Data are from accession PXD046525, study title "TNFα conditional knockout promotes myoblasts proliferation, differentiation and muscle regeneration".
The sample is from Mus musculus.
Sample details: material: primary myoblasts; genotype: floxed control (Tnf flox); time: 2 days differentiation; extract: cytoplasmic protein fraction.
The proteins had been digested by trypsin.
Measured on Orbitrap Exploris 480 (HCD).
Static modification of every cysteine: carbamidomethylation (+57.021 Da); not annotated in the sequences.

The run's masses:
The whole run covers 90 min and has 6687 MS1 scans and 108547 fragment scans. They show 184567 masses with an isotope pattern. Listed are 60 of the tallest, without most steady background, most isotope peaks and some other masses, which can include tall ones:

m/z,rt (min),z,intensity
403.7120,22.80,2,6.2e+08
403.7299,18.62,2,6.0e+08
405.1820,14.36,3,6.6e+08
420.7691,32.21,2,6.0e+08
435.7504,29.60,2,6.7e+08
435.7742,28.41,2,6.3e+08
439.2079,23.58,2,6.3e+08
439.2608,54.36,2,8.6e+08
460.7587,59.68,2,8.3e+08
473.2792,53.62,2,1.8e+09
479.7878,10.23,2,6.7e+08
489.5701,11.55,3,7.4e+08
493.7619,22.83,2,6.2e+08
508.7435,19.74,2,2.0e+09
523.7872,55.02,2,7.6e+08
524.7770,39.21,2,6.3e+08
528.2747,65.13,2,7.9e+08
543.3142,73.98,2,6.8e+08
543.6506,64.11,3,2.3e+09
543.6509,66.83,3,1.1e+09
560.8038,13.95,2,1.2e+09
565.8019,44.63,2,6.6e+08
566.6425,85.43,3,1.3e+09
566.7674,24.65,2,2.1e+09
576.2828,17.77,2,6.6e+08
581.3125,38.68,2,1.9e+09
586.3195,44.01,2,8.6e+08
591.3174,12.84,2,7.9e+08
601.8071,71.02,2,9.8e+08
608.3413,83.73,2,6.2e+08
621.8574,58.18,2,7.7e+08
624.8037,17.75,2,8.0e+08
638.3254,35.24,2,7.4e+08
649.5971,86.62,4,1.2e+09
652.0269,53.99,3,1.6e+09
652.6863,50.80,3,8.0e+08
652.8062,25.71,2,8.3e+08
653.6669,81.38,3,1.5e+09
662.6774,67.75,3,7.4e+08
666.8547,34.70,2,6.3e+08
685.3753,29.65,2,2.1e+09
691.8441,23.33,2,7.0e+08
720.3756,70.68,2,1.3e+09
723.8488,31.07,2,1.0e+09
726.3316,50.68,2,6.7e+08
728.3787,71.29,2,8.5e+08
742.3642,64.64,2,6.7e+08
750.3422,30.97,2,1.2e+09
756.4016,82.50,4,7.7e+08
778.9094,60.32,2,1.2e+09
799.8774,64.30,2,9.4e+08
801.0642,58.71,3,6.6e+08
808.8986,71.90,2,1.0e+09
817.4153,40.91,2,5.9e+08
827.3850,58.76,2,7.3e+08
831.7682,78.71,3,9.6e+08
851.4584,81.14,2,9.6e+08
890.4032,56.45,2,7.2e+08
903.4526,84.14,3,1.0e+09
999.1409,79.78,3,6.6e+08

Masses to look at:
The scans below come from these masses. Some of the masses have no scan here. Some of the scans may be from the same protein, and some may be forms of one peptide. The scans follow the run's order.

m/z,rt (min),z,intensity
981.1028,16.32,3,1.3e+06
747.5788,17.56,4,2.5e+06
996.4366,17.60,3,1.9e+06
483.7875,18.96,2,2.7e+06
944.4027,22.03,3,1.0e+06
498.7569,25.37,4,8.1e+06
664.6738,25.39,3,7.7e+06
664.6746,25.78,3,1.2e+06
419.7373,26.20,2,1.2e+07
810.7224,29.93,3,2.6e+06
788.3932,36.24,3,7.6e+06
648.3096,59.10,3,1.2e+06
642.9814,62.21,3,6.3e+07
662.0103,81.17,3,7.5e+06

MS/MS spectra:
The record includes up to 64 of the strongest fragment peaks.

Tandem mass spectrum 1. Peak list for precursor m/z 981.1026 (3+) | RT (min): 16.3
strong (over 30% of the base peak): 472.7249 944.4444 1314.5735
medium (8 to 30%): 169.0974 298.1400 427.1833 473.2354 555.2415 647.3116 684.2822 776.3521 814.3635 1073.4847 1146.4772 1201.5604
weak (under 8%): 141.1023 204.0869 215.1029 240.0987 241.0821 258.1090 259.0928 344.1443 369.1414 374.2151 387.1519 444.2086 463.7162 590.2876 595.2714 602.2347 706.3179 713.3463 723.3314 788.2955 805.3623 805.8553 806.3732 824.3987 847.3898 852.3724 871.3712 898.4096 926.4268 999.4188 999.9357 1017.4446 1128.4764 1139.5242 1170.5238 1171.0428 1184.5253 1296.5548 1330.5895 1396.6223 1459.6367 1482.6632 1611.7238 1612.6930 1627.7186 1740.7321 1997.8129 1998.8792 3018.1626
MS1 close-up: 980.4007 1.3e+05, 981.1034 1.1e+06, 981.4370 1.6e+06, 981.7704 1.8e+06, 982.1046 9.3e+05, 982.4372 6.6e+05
Ion assignments:
* 374.2151 = y3+ +QAR
* 590.2876 = y5+ +TD
* 647.3116 = y6+ +G
* 776.3521 = y7+ +E
* 847.3898 = y8+ +A
* 944.4444 = y9+ +P
* 472.7249 = y9++
* 1073.4847 = y10+ +E
* 1201.5604 = y11+ +Q
* 1330.5895 = y12+ +E
* 1459.6367 = y13+ +E
* 1627.7186 = y15+ +PA
* 814.3635 = y15++
* 898.4096 = y17++ +PA
* 1170.5238 = y22++
* 215.1029 = b2+ +VD
* 344.1443 = b3+ +E
* 602.2347 = b5+ +EE
* 788.2955 = b7+ +GE
* 1017.4446 = b9+ +KT
* 1146.4772 = b10+ +E
* 1314.5735 = b12+ +PA
* 706.3179 = b13++ +P
* 1482.6632 = b14+ +A
* 1611.7238 = b15+ +E
* 1740.7321 = b16+ +E
* 999.4188 = b18++ +QE
* 926.4268 = y9-H2O+
* 463.7162 = y9-H2O++
* 1184.5253 = y11-NH3+
* 805.3623 = y15-H2O++
* 805.8553 = y15-NH3++
* 1128.4764 = b10-H2O+
* 1296.5548 = b12-H2O+
* 141.1023 = internal PA-CO
* 169.0974 = internal PA
* 240.0987 = internal EQ-H2O
* 241.0821 = internal EE-H2O
* 258.1090 = internal EQ
* 259.0928 = internal EE
* 298.1400 = internal EPA
* 369.1414 = internal EEQ-H2O
* 387.1519 = internal EEQ
* 427.1833 = internal PAEE
* 444.2086 = internal EGEK
* 555.2415 = internal PAEEQ
* 595.2714 = internal PAPAEE
* 684.2822 = internal PAEEQE
Interpretation: VDEEEGEKTEPAPAEEQEPAEGTDQAR 0.99
Protein: A-kinase anchor protein 12 (Akap12, Q9WTQ5)

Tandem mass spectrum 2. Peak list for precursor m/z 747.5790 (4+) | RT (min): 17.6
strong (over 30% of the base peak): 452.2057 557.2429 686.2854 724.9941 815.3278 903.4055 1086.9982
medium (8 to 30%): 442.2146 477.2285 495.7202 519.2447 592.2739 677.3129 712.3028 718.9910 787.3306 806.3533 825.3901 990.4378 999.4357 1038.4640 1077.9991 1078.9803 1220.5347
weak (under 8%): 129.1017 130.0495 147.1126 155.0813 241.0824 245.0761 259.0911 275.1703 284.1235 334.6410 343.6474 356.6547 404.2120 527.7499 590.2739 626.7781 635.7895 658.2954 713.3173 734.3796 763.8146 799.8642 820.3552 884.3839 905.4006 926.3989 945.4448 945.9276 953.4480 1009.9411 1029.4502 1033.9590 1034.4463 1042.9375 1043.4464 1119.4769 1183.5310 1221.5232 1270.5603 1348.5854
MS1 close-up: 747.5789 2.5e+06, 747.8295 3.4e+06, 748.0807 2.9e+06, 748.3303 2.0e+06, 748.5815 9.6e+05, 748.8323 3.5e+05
Ion assignments:
* 147.1126 = y1+ +K
* 275.1703 = y2+ +Q
* 404.2120 = y3+ +E
* 519.2447 = y4+ +D
* 590.2739 = y5+ +A
* 677.3129 = y6+ +S
* 806.3533 = y7+ +E
* 903.4055 = y8+ +P
* 452.2057 = y8++
* 990.4378 = y9+ +S
* 495.7202 = y9++
* 1119.4769 = y10+ +E
* 1220.5347 = y11+ +T
* 1348.5854 = y12+ +Q
* 799.8642 = y14++ +HI
* 945.4448 = y16++ +YQ
* 1009.9411 = y17++ +E
* 1038.4640 = y18++ +G
* 1086.9982 = y19++ +P
* 724.9941 = y19+++
* 442.2146 = b6+
* 557.2429 = b7+ +D
* 686.2854 = b8+ +E
* 343.6474 = b8++
* 815.3278 = b9+ +E
* 763.8146 = b15++
* 820.3552 = b16++ +I
* 884.3839 = b17++ +Q
* 999.4357 = b19++ +TE
* 1042.9375 = b20++ +S
* 129.1017 = y1-H2O+
* 1029.4502 = y18-H2O++
* 1077.9991 = y19-H2O++
* 334.6410 = b8-H2O++
* 926.3989 = b18-NH3++
* 1033.9590 = b20-H2O++
* 1034.4463 = b20-NH3++
* 787.3306 = a9+
* 155.0813 = internal PG
* 241.0824 = internal EE-H2O
* 245.0761 = internal DE
* 259.0911 = internal EE
* 284.1235 = internal EPG
* 712.3028 = internal PGEYQH
* 1043.4464 = b20++ iso1
Interpretation: RGGGGGDEEPGEYQHIQTESPESADEQK 0.99
Protein: A-kinase anchor protein 12 (Akap12, Q9WTQ5)

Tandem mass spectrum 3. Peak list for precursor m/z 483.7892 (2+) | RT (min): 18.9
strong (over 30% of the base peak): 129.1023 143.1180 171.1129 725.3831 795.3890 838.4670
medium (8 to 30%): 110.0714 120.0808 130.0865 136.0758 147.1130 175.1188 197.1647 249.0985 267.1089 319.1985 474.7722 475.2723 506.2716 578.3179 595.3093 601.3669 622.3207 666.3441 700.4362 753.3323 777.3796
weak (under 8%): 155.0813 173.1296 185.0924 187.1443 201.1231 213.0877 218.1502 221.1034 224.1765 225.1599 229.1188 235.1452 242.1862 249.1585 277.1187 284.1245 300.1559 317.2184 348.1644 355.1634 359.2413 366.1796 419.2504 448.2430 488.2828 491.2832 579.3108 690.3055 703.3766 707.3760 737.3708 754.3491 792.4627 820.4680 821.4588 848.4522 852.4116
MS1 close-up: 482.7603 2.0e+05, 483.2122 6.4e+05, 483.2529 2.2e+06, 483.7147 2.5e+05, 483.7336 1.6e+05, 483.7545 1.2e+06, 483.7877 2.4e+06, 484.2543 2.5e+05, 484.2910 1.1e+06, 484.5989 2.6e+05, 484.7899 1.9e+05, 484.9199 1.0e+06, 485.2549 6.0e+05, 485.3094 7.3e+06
Ion assignments:
* 147.1130 = y1+ +K
* 317.2184 = y3+ +GL
* 491.2832 = y5+ +SS
* 578.3179 = y6+ +S
* 725.3831 = y7+ +F
* 838.4670 = y8+ +L
* 242.1862 = b2+ +KL
* 707.3760 = b7+
* 129.1023 = y1-H2O+
* 130.0865 = y1-NH3+
* 224.1765 = b2-H2O+
* 225.1599 = b2-NH3+
* 475.2723 = prec-NH3++
* 120.0808 = immonium F
Interpretation: KLFSSSGLK 0.90
Protein: A-kinase anchor protein 12 (Akap12, Q9WTQ5)
Probable second peptide in the scan: EHVIEALR, 2+, precursor 483.77. Ions: y1+ 175.1188, b2+ 267.1089, y3+ 359.2413, b3+ 366.1796, y4+ 488.2828, y5+ 601.3669, y6+ 700.4362

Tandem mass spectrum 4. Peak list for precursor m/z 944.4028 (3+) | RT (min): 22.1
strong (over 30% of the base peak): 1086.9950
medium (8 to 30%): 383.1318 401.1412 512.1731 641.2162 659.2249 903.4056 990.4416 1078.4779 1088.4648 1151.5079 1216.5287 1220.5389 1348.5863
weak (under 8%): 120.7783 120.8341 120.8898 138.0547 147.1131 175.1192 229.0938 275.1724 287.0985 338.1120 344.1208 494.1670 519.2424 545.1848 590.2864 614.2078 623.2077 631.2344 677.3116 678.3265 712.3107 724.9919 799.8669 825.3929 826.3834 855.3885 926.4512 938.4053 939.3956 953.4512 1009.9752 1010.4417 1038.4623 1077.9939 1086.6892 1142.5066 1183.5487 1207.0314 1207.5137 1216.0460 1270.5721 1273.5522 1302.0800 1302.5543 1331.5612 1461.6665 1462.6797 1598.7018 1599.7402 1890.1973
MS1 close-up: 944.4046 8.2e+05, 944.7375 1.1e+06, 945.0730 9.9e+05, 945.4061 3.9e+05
Compared with scan 2, this peptide measures about 156.10 Da lighter. Recurring here: scan 2's y6+, y8+, y9+, y11+, y12+, y14++, y18++ and y19++. Shifted by that mass: scan 2's b7+ to 401.1412 (b6+ here), b9+ to 659.2249 (b8+ here).
Ion assignments:
* 147.1131 = y1+ +K
* 275.1724 = y2+ +Q
* 519.2424 = y4+ +DE
* 590.2864 = y5+ +A
* 677.3116 = y6+ +S
* 903.4056 = y8+ +PE
* 990.4416 = y9+ +S
* 1220.5389 = y11+ +TE
* 1348.5863 = y12+ +Q
* 1461.6665 = y13+ +I
* 1598.7018 = y14+ +H
* 799.8669 = y14++
* 1038.4623 = y18++
* 1086.9950 = y19++ +P
* 1151.5079 = y20++ +E
* 1216.0460 = y21++ +E
* 1273.5522 = y22++ +D
* 1302.0800 = y23++ +G
* 229.0938 = b4+
* 401.1412 = b6+ +GD
* 659.2249 = b8+ +EE
* 1331.5612 = y12-NH3+
* 855.3885 = y15-NH3++
* 1077.9939 = y19-H2O++
* 1078.4779 = y19-NH3++
* 1142.5066 = y20-H2O++
* 1207.0314 = y21-H2O++
* 1207.5137 = y21-NH3++
* 383.1318 = b6-H2O+
* 512.1731 = b7-H2O+
* 641.2162 = b8-H2O+
* 631.2344 = a8+
* 938.4053 = prec-H2O+++
* 287.0985 = internal GGGD
* 712.3107 = internal PGEYQH
* 1462.6797 = y13+ iso1
Interpretation: GGGGGDEEPGEYQHIQTESPESADEQK 0.99
Protein: A-kinase anchor protein 12 (Akap12, Q9WTQ5)

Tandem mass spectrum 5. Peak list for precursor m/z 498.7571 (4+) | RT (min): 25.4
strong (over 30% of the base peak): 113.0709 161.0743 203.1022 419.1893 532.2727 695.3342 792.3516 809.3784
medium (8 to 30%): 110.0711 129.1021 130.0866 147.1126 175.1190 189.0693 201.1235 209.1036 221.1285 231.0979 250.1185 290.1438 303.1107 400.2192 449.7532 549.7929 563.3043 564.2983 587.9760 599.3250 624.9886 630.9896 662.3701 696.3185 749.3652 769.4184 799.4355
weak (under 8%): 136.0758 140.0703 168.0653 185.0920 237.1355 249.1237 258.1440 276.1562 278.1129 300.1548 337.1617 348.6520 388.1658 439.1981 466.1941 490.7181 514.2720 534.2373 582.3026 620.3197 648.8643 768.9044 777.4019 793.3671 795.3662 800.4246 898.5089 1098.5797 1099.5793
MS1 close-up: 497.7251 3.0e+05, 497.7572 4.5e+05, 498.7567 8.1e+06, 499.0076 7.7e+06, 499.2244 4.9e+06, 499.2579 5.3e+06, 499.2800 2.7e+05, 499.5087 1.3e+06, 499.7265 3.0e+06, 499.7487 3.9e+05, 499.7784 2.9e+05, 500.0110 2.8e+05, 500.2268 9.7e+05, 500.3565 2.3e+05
Ion assignments:
* 147.1126 = y1+ +K
* 276.1562 = y2+ +E
* 563.3043 = y5+ +STV
* 662.3701 = y6+ +V
* 799.4355 = y7+ +H
* 400.2192 = y7++
* 898.5089 = y8+ +V
* 449.7532 = y8++
* 514.2720 = y9++ +E
* 1098.5797 = y10+ +A
* 549.7929 = y10++
* 599.3250 = y11++ +V
* 648.8643 = y12++ +V
* 777.4019 = y14++ +QE
* 564.2983 = y15+++ +H
* 587.9760 = y16+++ +A
* 630.9896 = y17+++ +E
* 231.0979 = b2+ +TE
* 439.1981 = b4+ +AH
* 348.6520 = b6++ +QE
* 795.3662 = b7+ +V
* 129.1021 = y1-H2O+
* 130.0866 = y1-NH3+
* 258.1440 = y2-H2O+
* 768.9044 = y14-NH3++
* 203.1022 = a2+
* 300.1548 = internal VAE
* 337.1617 = internal AHQ
* 110.0711 = immonium H
* 1099.5793 = y10+ iso1
Interpretation: TEAHQEVVAEVHVSTVEK 0.99
Protein: A-kinase anchor protein 12 (Akap12, Q9WTQ5)

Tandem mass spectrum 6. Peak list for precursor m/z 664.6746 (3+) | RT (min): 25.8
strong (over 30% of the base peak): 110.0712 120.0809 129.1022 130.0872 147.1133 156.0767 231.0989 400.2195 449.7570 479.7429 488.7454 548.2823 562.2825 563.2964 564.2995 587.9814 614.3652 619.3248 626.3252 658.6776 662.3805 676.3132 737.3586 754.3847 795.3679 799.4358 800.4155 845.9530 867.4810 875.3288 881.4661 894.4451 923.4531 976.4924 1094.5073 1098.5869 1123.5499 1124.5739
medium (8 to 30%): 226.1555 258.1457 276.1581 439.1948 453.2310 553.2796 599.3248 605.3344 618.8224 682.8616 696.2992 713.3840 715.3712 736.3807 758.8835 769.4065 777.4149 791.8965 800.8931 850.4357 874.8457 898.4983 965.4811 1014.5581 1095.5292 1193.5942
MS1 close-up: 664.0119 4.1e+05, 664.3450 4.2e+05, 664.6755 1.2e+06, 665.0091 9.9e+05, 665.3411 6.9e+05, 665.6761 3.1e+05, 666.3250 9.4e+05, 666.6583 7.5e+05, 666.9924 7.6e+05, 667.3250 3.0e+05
Same neutral mass as scan 5, at another charge and at about the same time. The peaks in common include that scan's y7++, y8+, y8++, y10+, y11++, y14++, y15+++ and y16+++.
Ion assignments:
* 147.1133 = y1+ +K
* 276.1581 = y2+ +E
* 563.2964 = y5+ +STV
* 662.3805 = y6+ +V
* 799.4358 = y7+ +H
* 400.2195 = y7++
* 898.4983 = y8+ +V
* 449.7570 = y8++
* 1098.5869 = y10+ +AE
* 599.3248 = y11++ +V
* 713.3840 = y13++ +EV
* 777.4149 = y14++ +Q
* 845.9530 = y15++ +H
* 564.2995 = y15+++
* 881.4661 = y16++ +A
* 587.9814 = y16+++
* 231.0989 = b2+ +TE
* 439.1948 = b4+ +AH
* 696.2992 = b6+ +QE
* 795.3679 = b7+ +V
* 894.4451 = b8+ +V
* 965.4811 = b9+ +A
* 1094.5073 = b10+ +E
* 1193.5942 = b11+ +V
* 715.3712 = b13++ +HV
* 758.8835 = b14++ +S
* 923.4531 = b17++ +TVE
* 129.1022 = y1-H2O+
* 130.0872 = y1-NH3+
* 258.1457 = y2-H2O+
* 800.8931 = b15-NH3++
* 850.4357 = b16-NH3++
* 658.6776 = prec-H2O+++
* 110.0712 = immonium H
Interpretation: TEAHQEVVAEVHVSTVEK 0.99
Protein: A-kinase anchor protein 12 (Akap12, Q9WTQ5)

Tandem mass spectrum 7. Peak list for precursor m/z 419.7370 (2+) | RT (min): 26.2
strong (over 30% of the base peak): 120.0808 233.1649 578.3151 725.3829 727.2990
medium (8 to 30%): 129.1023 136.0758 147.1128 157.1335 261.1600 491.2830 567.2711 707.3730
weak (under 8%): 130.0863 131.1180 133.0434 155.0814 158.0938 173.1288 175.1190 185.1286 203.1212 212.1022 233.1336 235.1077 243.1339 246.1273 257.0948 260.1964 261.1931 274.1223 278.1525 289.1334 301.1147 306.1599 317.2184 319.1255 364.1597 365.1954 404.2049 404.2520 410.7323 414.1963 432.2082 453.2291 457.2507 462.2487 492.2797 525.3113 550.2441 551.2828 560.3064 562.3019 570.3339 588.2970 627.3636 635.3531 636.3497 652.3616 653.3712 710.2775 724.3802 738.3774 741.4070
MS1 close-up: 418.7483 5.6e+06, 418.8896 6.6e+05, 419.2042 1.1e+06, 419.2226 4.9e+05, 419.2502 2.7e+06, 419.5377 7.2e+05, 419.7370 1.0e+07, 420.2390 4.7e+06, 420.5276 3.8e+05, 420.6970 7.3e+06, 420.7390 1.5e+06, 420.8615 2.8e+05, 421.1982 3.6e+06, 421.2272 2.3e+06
Relative to scan 3, the neutral mass is about 128.10 Da lighter. Recurring here: scan 3's y1+, y3+, y5+, y6+ and y7+.
Ion assignments:
* 147.1128 = y1+ +K
* 260.1964 = y2+ +L
* 317.2184 = y3+ +G
* 404.2520 = y4+ +S
* 491.2830 = y5+ +S
* 578.3151 = y6+ +S
* 725.3829 = y7+ +F
* 261.1600 = b2+ +LF
* 129.1023 = y1-H2O+
* 130.0863 = y1-NH3+
* 560.3064 = y6-H2O+
* 707.3730 = y7-H2O+
* 233.1649 = a2+
* 410.7323 = prec-H2O++
* 235.1077 = internal FS
* 319.1255 = internal SSSG
* 120.0808 = immonium F
Interpretation: LFSSSGLK 0.99
Protein: A-kinase anchor protein 12 (Akap12, Q9WTQ5)

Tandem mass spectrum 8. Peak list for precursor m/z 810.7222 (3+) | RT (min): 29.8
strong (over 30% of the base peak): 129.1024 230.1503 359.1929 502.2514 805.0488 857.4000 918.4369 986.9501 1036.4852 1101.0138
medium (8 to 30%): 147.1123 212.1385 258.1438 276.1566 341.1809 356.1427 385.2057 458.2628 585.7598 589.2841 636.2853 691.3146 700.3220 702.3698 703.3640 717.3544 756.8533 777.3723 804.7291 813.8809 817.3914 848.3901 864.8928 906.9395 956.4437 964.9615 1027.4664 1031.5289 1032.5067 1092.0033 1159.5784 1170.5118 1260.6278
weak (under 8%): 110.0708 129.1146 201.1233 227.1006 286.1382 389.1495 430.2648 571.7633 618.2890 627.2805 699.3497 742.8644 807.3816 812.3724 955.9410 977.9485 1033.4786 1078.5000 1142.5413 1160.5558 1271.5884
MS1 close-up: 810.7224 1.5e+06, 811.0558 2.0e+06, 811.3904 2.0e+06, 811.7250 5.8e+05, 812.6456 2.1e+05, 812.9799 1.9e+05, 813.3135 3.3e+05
Ion assignments:
* 147.1123 = y1+ +K
* 276.1566 = y2+ +E
* 502.2514 = y4+ +PE
* 589.2841 = y5+ +S
* 702.3698 = y6+ +L
* 817.3914 = y7+ +D
* 1031.5289 = y9+ +LT
* 1159.5784 = y10+ +Q
* 1260.6278 = y11+ +T
* 699.3497 = y12++ +H
* 813.8809 = y15++ +GGD
* 857.4000 = y16++ +S
* 906.9395 = y17++ +V
* 986.9501 = y18++ +C
* 1036.4852 = y19++ +V
* 1101.0138 = y20++ +E
* 230.1503 = b2+ +TK
* 359.1929 = b3+ +E
* 458.2628 = b4+ +V
* 618.2890 = b5+ +C
* 717.3544 = b6+ +V
* 918.4369 = b9+ +SGG
* 1033.4786 = b10+ +D
* 1170.5118 = b11+ +H
* 585.7598 = b11++
* 1271.5884 = b12+ +T
* 636.2853 = b12++
* 700.3220 = b13++ +Q
* 756.8533 = b14++ +L
* 807.3816 = b15++ +T
* 864.8928 = b16++ +D
* 964.9615 = b18++ +LS
* 1142.5413 = b21++ +PEE
* 129.1024 = y1-H2O+
* 258.1438 = y2-H2O+
* 286.1382 = y5-H2O++
* 848.3901 = y16-H2O++
* 977.9485 = y18-H2O++
* 1027.4664 = y19-H2O++
* 1092.0033 = y20-H2O++
* 212.1385 = b2-H2O+
* 341.1809 = b3-H2O+
* 627.2805 = b12-H2O++
* 691.3146 = b13-H2O++
* 955.9410 = b18-H2O++
* 956.4437 = b18-NH3++
* 430.2648 = a4+
* 804.7291 = prec-H2O+++
* 805.0488 = prec-NH3+++
* 201.1233 = internal LS
* 227.1006 = internal PE
* 356.1427 = internal PEE
* 389.1495 = internal EVC
* 110.0708 = immonium H
Interpretation: TKEVCVSGGDHTQLTDLSPEEK 0.99
Protein: A-kinase anchor protein 12 (Akap12, Q9WTQ5)

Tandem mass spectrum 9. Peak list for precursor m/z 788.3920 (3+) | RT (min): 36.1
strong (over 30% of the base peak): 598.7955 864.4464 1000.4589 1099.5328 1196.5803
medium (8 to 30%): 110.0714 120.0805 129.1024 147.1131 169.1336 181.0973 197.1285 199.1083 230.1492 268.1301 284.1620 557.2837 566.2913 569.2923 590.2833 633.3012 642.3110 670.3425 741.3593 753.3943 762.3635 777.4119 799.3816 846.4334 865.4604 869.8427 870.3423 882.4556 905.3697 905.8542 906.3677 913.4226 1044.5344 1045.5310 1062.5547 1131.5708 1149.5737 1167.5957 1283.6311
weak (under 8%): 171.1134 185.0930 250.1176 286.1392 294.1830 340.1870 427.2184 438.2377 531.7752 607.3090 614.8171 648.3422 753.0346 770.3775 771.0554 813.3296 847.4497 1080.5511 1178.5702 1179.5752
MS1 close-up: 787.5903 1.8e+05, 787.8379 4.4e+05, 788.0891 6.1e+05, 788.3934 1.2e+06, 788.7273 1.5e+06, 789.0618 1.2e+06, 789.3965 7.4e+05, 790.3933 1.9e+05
Ion assignments:
* 147.1131 = y1+ +K
* 294.1830 = y2+ +F
* 569.2923 = y5+ +TSS
* 670.3425 = y6+ +T
* 799.3816 = y7+ +E
* 913.4226 = y8+ +N
* 1000.4589 = y9+ +S
* 1099.5328 = y10+ +V
* 1196.5803 = y11+ +P
* 598.7955 = y11++
* 1283.6311 = y12+ +S
* 642.3110 = y12++
* 741.3593 = y14++ +PT
* 882.4556 = b8+
* 1080.5511 = b10+ +PT
* 1167.5957 = b11+ +S
* 129.1024 = y1-H2O+
* 1178.5702 = y11-H2O+
* 590.2833 = y11-NH3++
* 633.3012 = y12-H2O++
* 438.2377 = b4-H2O+
* 777.4119 = b7-H2O+
* 864.4464 = b8-H2O+
* 1062.5547 = b10-H2O+
* 531.7752 = b10-H2O++
* 1149.5737 = b11-H2O+
* 199.1083 = a2+
* 169.1336 = internal PV-CO
* 185.0930 = internal SP
* 197.1285 = internal PV
* 230.1492 = internal TK
* 268.1301 = internal SPT-H2O
* 284.1620 = internal SPV
* 286.1392 = internal SPT
* 340.1870 = internal PLE
* 427.2184 = internal PLES
* 120.0805 = immonium F
* 1179.5752 = y11-H2O+ iso1
Interpretation: EPTKPLESPTSPVSNETTSSFK 0.99
Protein: A-kinase anchor protein 12 (Akap12, Q9WTQ5)

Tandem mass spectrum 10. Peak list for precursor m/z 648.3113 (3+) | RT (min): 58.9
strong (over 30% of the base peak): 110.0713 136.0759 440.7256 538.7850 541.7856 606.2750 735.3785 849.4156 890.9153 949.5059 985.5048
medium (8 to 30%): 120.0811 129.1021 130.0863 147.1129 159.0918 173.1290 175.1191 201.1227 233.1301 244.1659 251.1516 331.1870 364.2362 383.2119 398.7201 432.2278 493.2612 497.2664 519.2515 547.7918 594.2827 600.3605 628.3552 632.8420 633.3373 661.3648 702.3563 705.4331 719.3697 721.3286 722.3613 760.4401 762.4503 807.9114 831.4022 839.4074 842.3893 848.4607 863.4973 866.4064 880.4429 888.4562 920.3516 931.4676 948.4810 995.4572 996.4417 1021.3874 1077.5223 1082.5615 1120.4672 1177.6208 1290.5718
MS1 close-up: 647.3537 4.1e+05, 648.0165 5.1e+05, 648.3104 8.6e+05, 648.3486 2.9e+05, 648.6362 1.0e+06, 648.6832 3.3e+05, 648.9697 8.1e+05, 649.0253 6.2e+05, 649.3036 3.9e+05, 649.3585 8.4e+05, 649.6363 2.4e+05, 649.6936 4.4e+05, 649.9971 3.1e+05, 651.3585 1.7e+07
Ion assignments:
* 175.1191 = y1+ +R
* 519.2515 = y4+ +SQE
* 719.3697 = y6+ +LS
* 866.4064 = y7+ +M[Oxidation]
* 995.4572 = y8+ +E
* 633.3373 = b6+
* 849.4156 = b8+ +SE
* 948.4810 = b9+ +V
* 1077.5223 = b10+ +E
* 702.3563 = b7-H2O+
* 831.4022 = b8-H2O+
* 110.0713 = immonium H
Interpretation: HPEGIVSEVEM[Oxidation]LSSQER 0.99
Protein: A-kinase anchor protein 12 (Akap12, Q9WTQ5)
Probable second peptide in the scan: LHIIEVGTPPTGNQPFPK, 3+, precursor 649.02. Ions: y1+ 147.1129, y2+ 244.1659, b2+ 251.1516, b3+ 364.2362, b6+ 705.4331, b7+ 762.4503, b8+ 863.4973, y8+ 888.4562, y10+ 1082.5615

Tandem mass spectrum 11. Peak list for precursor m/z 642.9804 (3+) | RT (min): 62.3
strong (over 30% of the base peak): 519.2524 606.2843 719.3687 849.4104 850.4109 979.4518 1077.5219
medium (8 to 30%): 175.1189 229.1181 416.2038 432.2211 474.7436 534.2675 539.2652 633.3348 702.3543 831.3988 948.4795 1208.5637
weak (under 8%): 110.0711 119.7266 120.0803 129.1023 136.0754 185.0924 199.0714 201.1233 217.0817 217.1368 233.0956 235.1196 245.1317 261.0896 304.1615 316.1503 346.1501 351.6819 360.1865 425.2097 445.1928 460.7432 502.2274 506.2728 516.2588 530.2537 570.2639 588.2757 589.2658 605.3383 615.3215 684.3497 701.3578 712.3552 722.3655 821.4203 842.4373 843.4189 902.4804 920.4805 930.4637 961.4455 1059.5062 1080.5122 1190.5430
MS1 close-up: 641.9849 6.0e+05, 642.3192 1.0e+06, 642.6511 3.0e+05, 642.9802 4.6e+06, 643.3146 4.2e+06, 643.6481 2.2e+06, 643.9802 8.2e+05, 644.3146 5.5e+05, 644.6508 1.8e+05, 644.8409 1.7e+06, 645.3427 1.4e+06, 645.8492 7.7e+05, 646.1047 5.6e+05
Against scan 10, this peptide measures about 15.99 Da lighter. Shared peaks include that scan's b6+, b8+, b9+, b10+, y1+, y4+ and y6+. Shifted by that mass: scan 10's y7+ to 850.4109, y8+ to 979.4518.
Ion assignments:
* 175.1189 = y1+ +R
* 304.1615 = y2+ +E
* 432.2211 = y3+ +Q
* 519.2524 = y4+ +S
* 606.2843 = y5+ +S
* 719.3687 = y6+ +L
* 360.1865 = y6++
* 850.4109 = y7+ +M
* 979.4518 = y8+ +E
* 235.1196 = b2+ +HP
* 534.2675 = b5+ +EGI
* 633.3348 = b6+ +V
* 849.4104 = b8+ +SE
* 425.2097 = b8++
* 948.4795 = b9+ +V
* 474.7436 = b9++
* 1077.5219 = b10+ +E
* 539.2652 = b10++
* 1208.5637 = b11+ +M
* 502.2274 = y4-NH3+
* 588.2757 = y5-H2O+
* 701.3578 = y6-H2O+
* 961.4455 = y8-H2O+
* 346.1501 = b3-H2O+
* 516.2588 = b5-H2O+
* 615.3215 = b6-H2O+
* 702.3543 = b7-H2O+
* 351.6819 = b7-H2O++
* 831.3988 = b8-H2O+
* 416.2038 = b8-H2O++
* 930.4637 = b9-H2O+
* 1059.5062 = b10-H2O+
* 530.2537 = b10-H2O++
* 1190.5430 = b11-H2O+
* 506.2728 = a5+
* 605.3383 = a6+
* 821.4203 = a8+
* 920.4805 = a9+
* 199.0714 = internal SE-H2O
* 201.1233 = internal LS
* 217.0817 = internal SE
* 217.1368 = internal ML-CO
* 229.1181 = internal EV
* 233.0956 = internal EM-CO
* 245.1317 = internal ML
* 261.0896 = internal EM
* 316.1503 = internal VSE
* 445.1928 = internal SEVE
* 110.0711 = immonium H
Interpretation: HPEGIVSEVEMLSSQER 0.99
Protein: A-kinase anchor protein 12 (Akap12, Q9WTQ5)

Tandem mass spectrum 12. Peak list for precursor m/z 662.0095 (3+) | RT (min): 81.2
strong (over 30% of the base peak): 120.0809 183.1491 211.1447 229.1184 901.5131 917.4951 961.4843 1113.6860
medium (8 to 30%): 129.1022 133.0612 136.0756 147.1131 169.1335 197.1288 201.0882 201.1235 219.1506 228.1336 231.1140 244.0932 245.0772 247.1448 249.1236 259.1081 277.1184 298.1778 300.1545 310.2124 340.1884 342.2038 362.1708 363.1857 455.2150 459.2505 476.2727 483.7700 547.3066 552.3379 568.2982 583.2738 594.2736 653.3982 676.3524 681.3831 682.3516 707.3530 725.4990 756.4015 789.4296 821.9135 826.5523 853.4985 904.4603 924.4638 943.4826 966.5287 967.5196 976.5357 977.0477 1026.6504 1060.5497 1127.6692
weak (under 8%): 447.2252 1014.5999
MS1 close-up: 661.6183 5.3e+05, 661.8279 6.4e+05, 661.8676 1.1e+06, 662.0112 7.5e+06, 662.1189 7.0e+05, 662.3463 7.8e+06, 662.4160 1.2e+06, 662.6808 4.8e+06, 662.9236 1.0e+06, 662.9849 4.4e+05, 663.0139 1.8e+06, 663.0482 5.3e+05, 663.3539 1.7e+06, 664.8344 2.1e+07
Ion assignments:
* 147.1131 = y1+ +K
* 363.1857 = y3+ +SE
* 476.2727 = y4+ +L
* 547.3066 = y5+ +A
* 676.3524 = y6+ +E
* 789.4296 = y7+ +L
* 904.4603 = y8+ +D
* 961.4843 = y9+ +G
* 1060.5497 = y10+ +V
* 821.9135 = y15++
* 229.1184 = b2+ +VE
* 342.2038 = b3+ +L
* 552.3379 = b5+ +PL
* 681.3831 = b6+ +E
* 924.4638 = b8+ +DQ
* 129.1022 = y1-H2O+
* 459.2505 = y4-NH3+
* 943.4826 = y9-H2O+
* 201.1235 = a2+
* 340.1884 = internal ELP
* 455.2150 = internal PLED
* 583.2738 = internal PLEDQ
Interpretation: VELPLEDQVGDLEALSEK 0.99
Protein: A-kinase anchor protein 12 (Akap12, Q9WTQ5)

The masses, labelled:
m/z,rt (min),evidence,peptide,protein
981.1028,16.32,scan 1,VDEEEGEKTEPAPAEEQEPAEGTDQAR,Akap12
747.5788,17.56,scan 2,RGGGGGDEEPGEYQHIQTESPESADEQK,Akap12
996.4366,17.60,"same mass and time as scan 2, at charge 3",RGGGGGDEEPGEYQHIQTESPESADEQK,Akap12
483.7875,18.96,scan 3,KLFSSSGLK,Akap12
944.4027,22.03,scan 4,GGGGGDEEPGEYQHIQTESPESADEQK,Akap12
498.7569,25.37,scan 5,TEAHQEVVAEVHVSTVEK,Akap12
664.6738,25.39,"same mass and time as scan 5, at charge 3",TEAHQEVVAEVHVSTVEK,Akap12
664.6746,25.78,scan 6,TEAHQEVVAEVHVSTVEK,Akap12
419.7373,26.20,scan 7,LFSSSGLK,Akap12
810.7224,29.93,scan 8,TKEVCVSGGDHTQLTDLSPEEK,Akap12
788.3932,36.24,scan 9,EPTKPLESPTSPVSNETTSSFK,Akap12
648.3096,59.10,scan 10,HPEGIVSEVEM[Oxidation]LSSQER,Akap12
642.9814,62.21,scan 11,HPEGIVSEVEMLSSQER,Akap12
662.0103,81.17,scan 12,VELPLEDQVGDLEALSEK,Akap12

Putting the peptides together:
- Scans 1, 2, 3, 4, 5, 6, 7, 8, 9, 10, 11 and 12: 10 peptides of A-kinase anchor protein 12 (Akap12, Q9WTQ5). These scans cover residues 263-284, 322-348, 356-373, 386-403, 450-471, 476-492, 502-510 and 521-548 of its 1684 residues.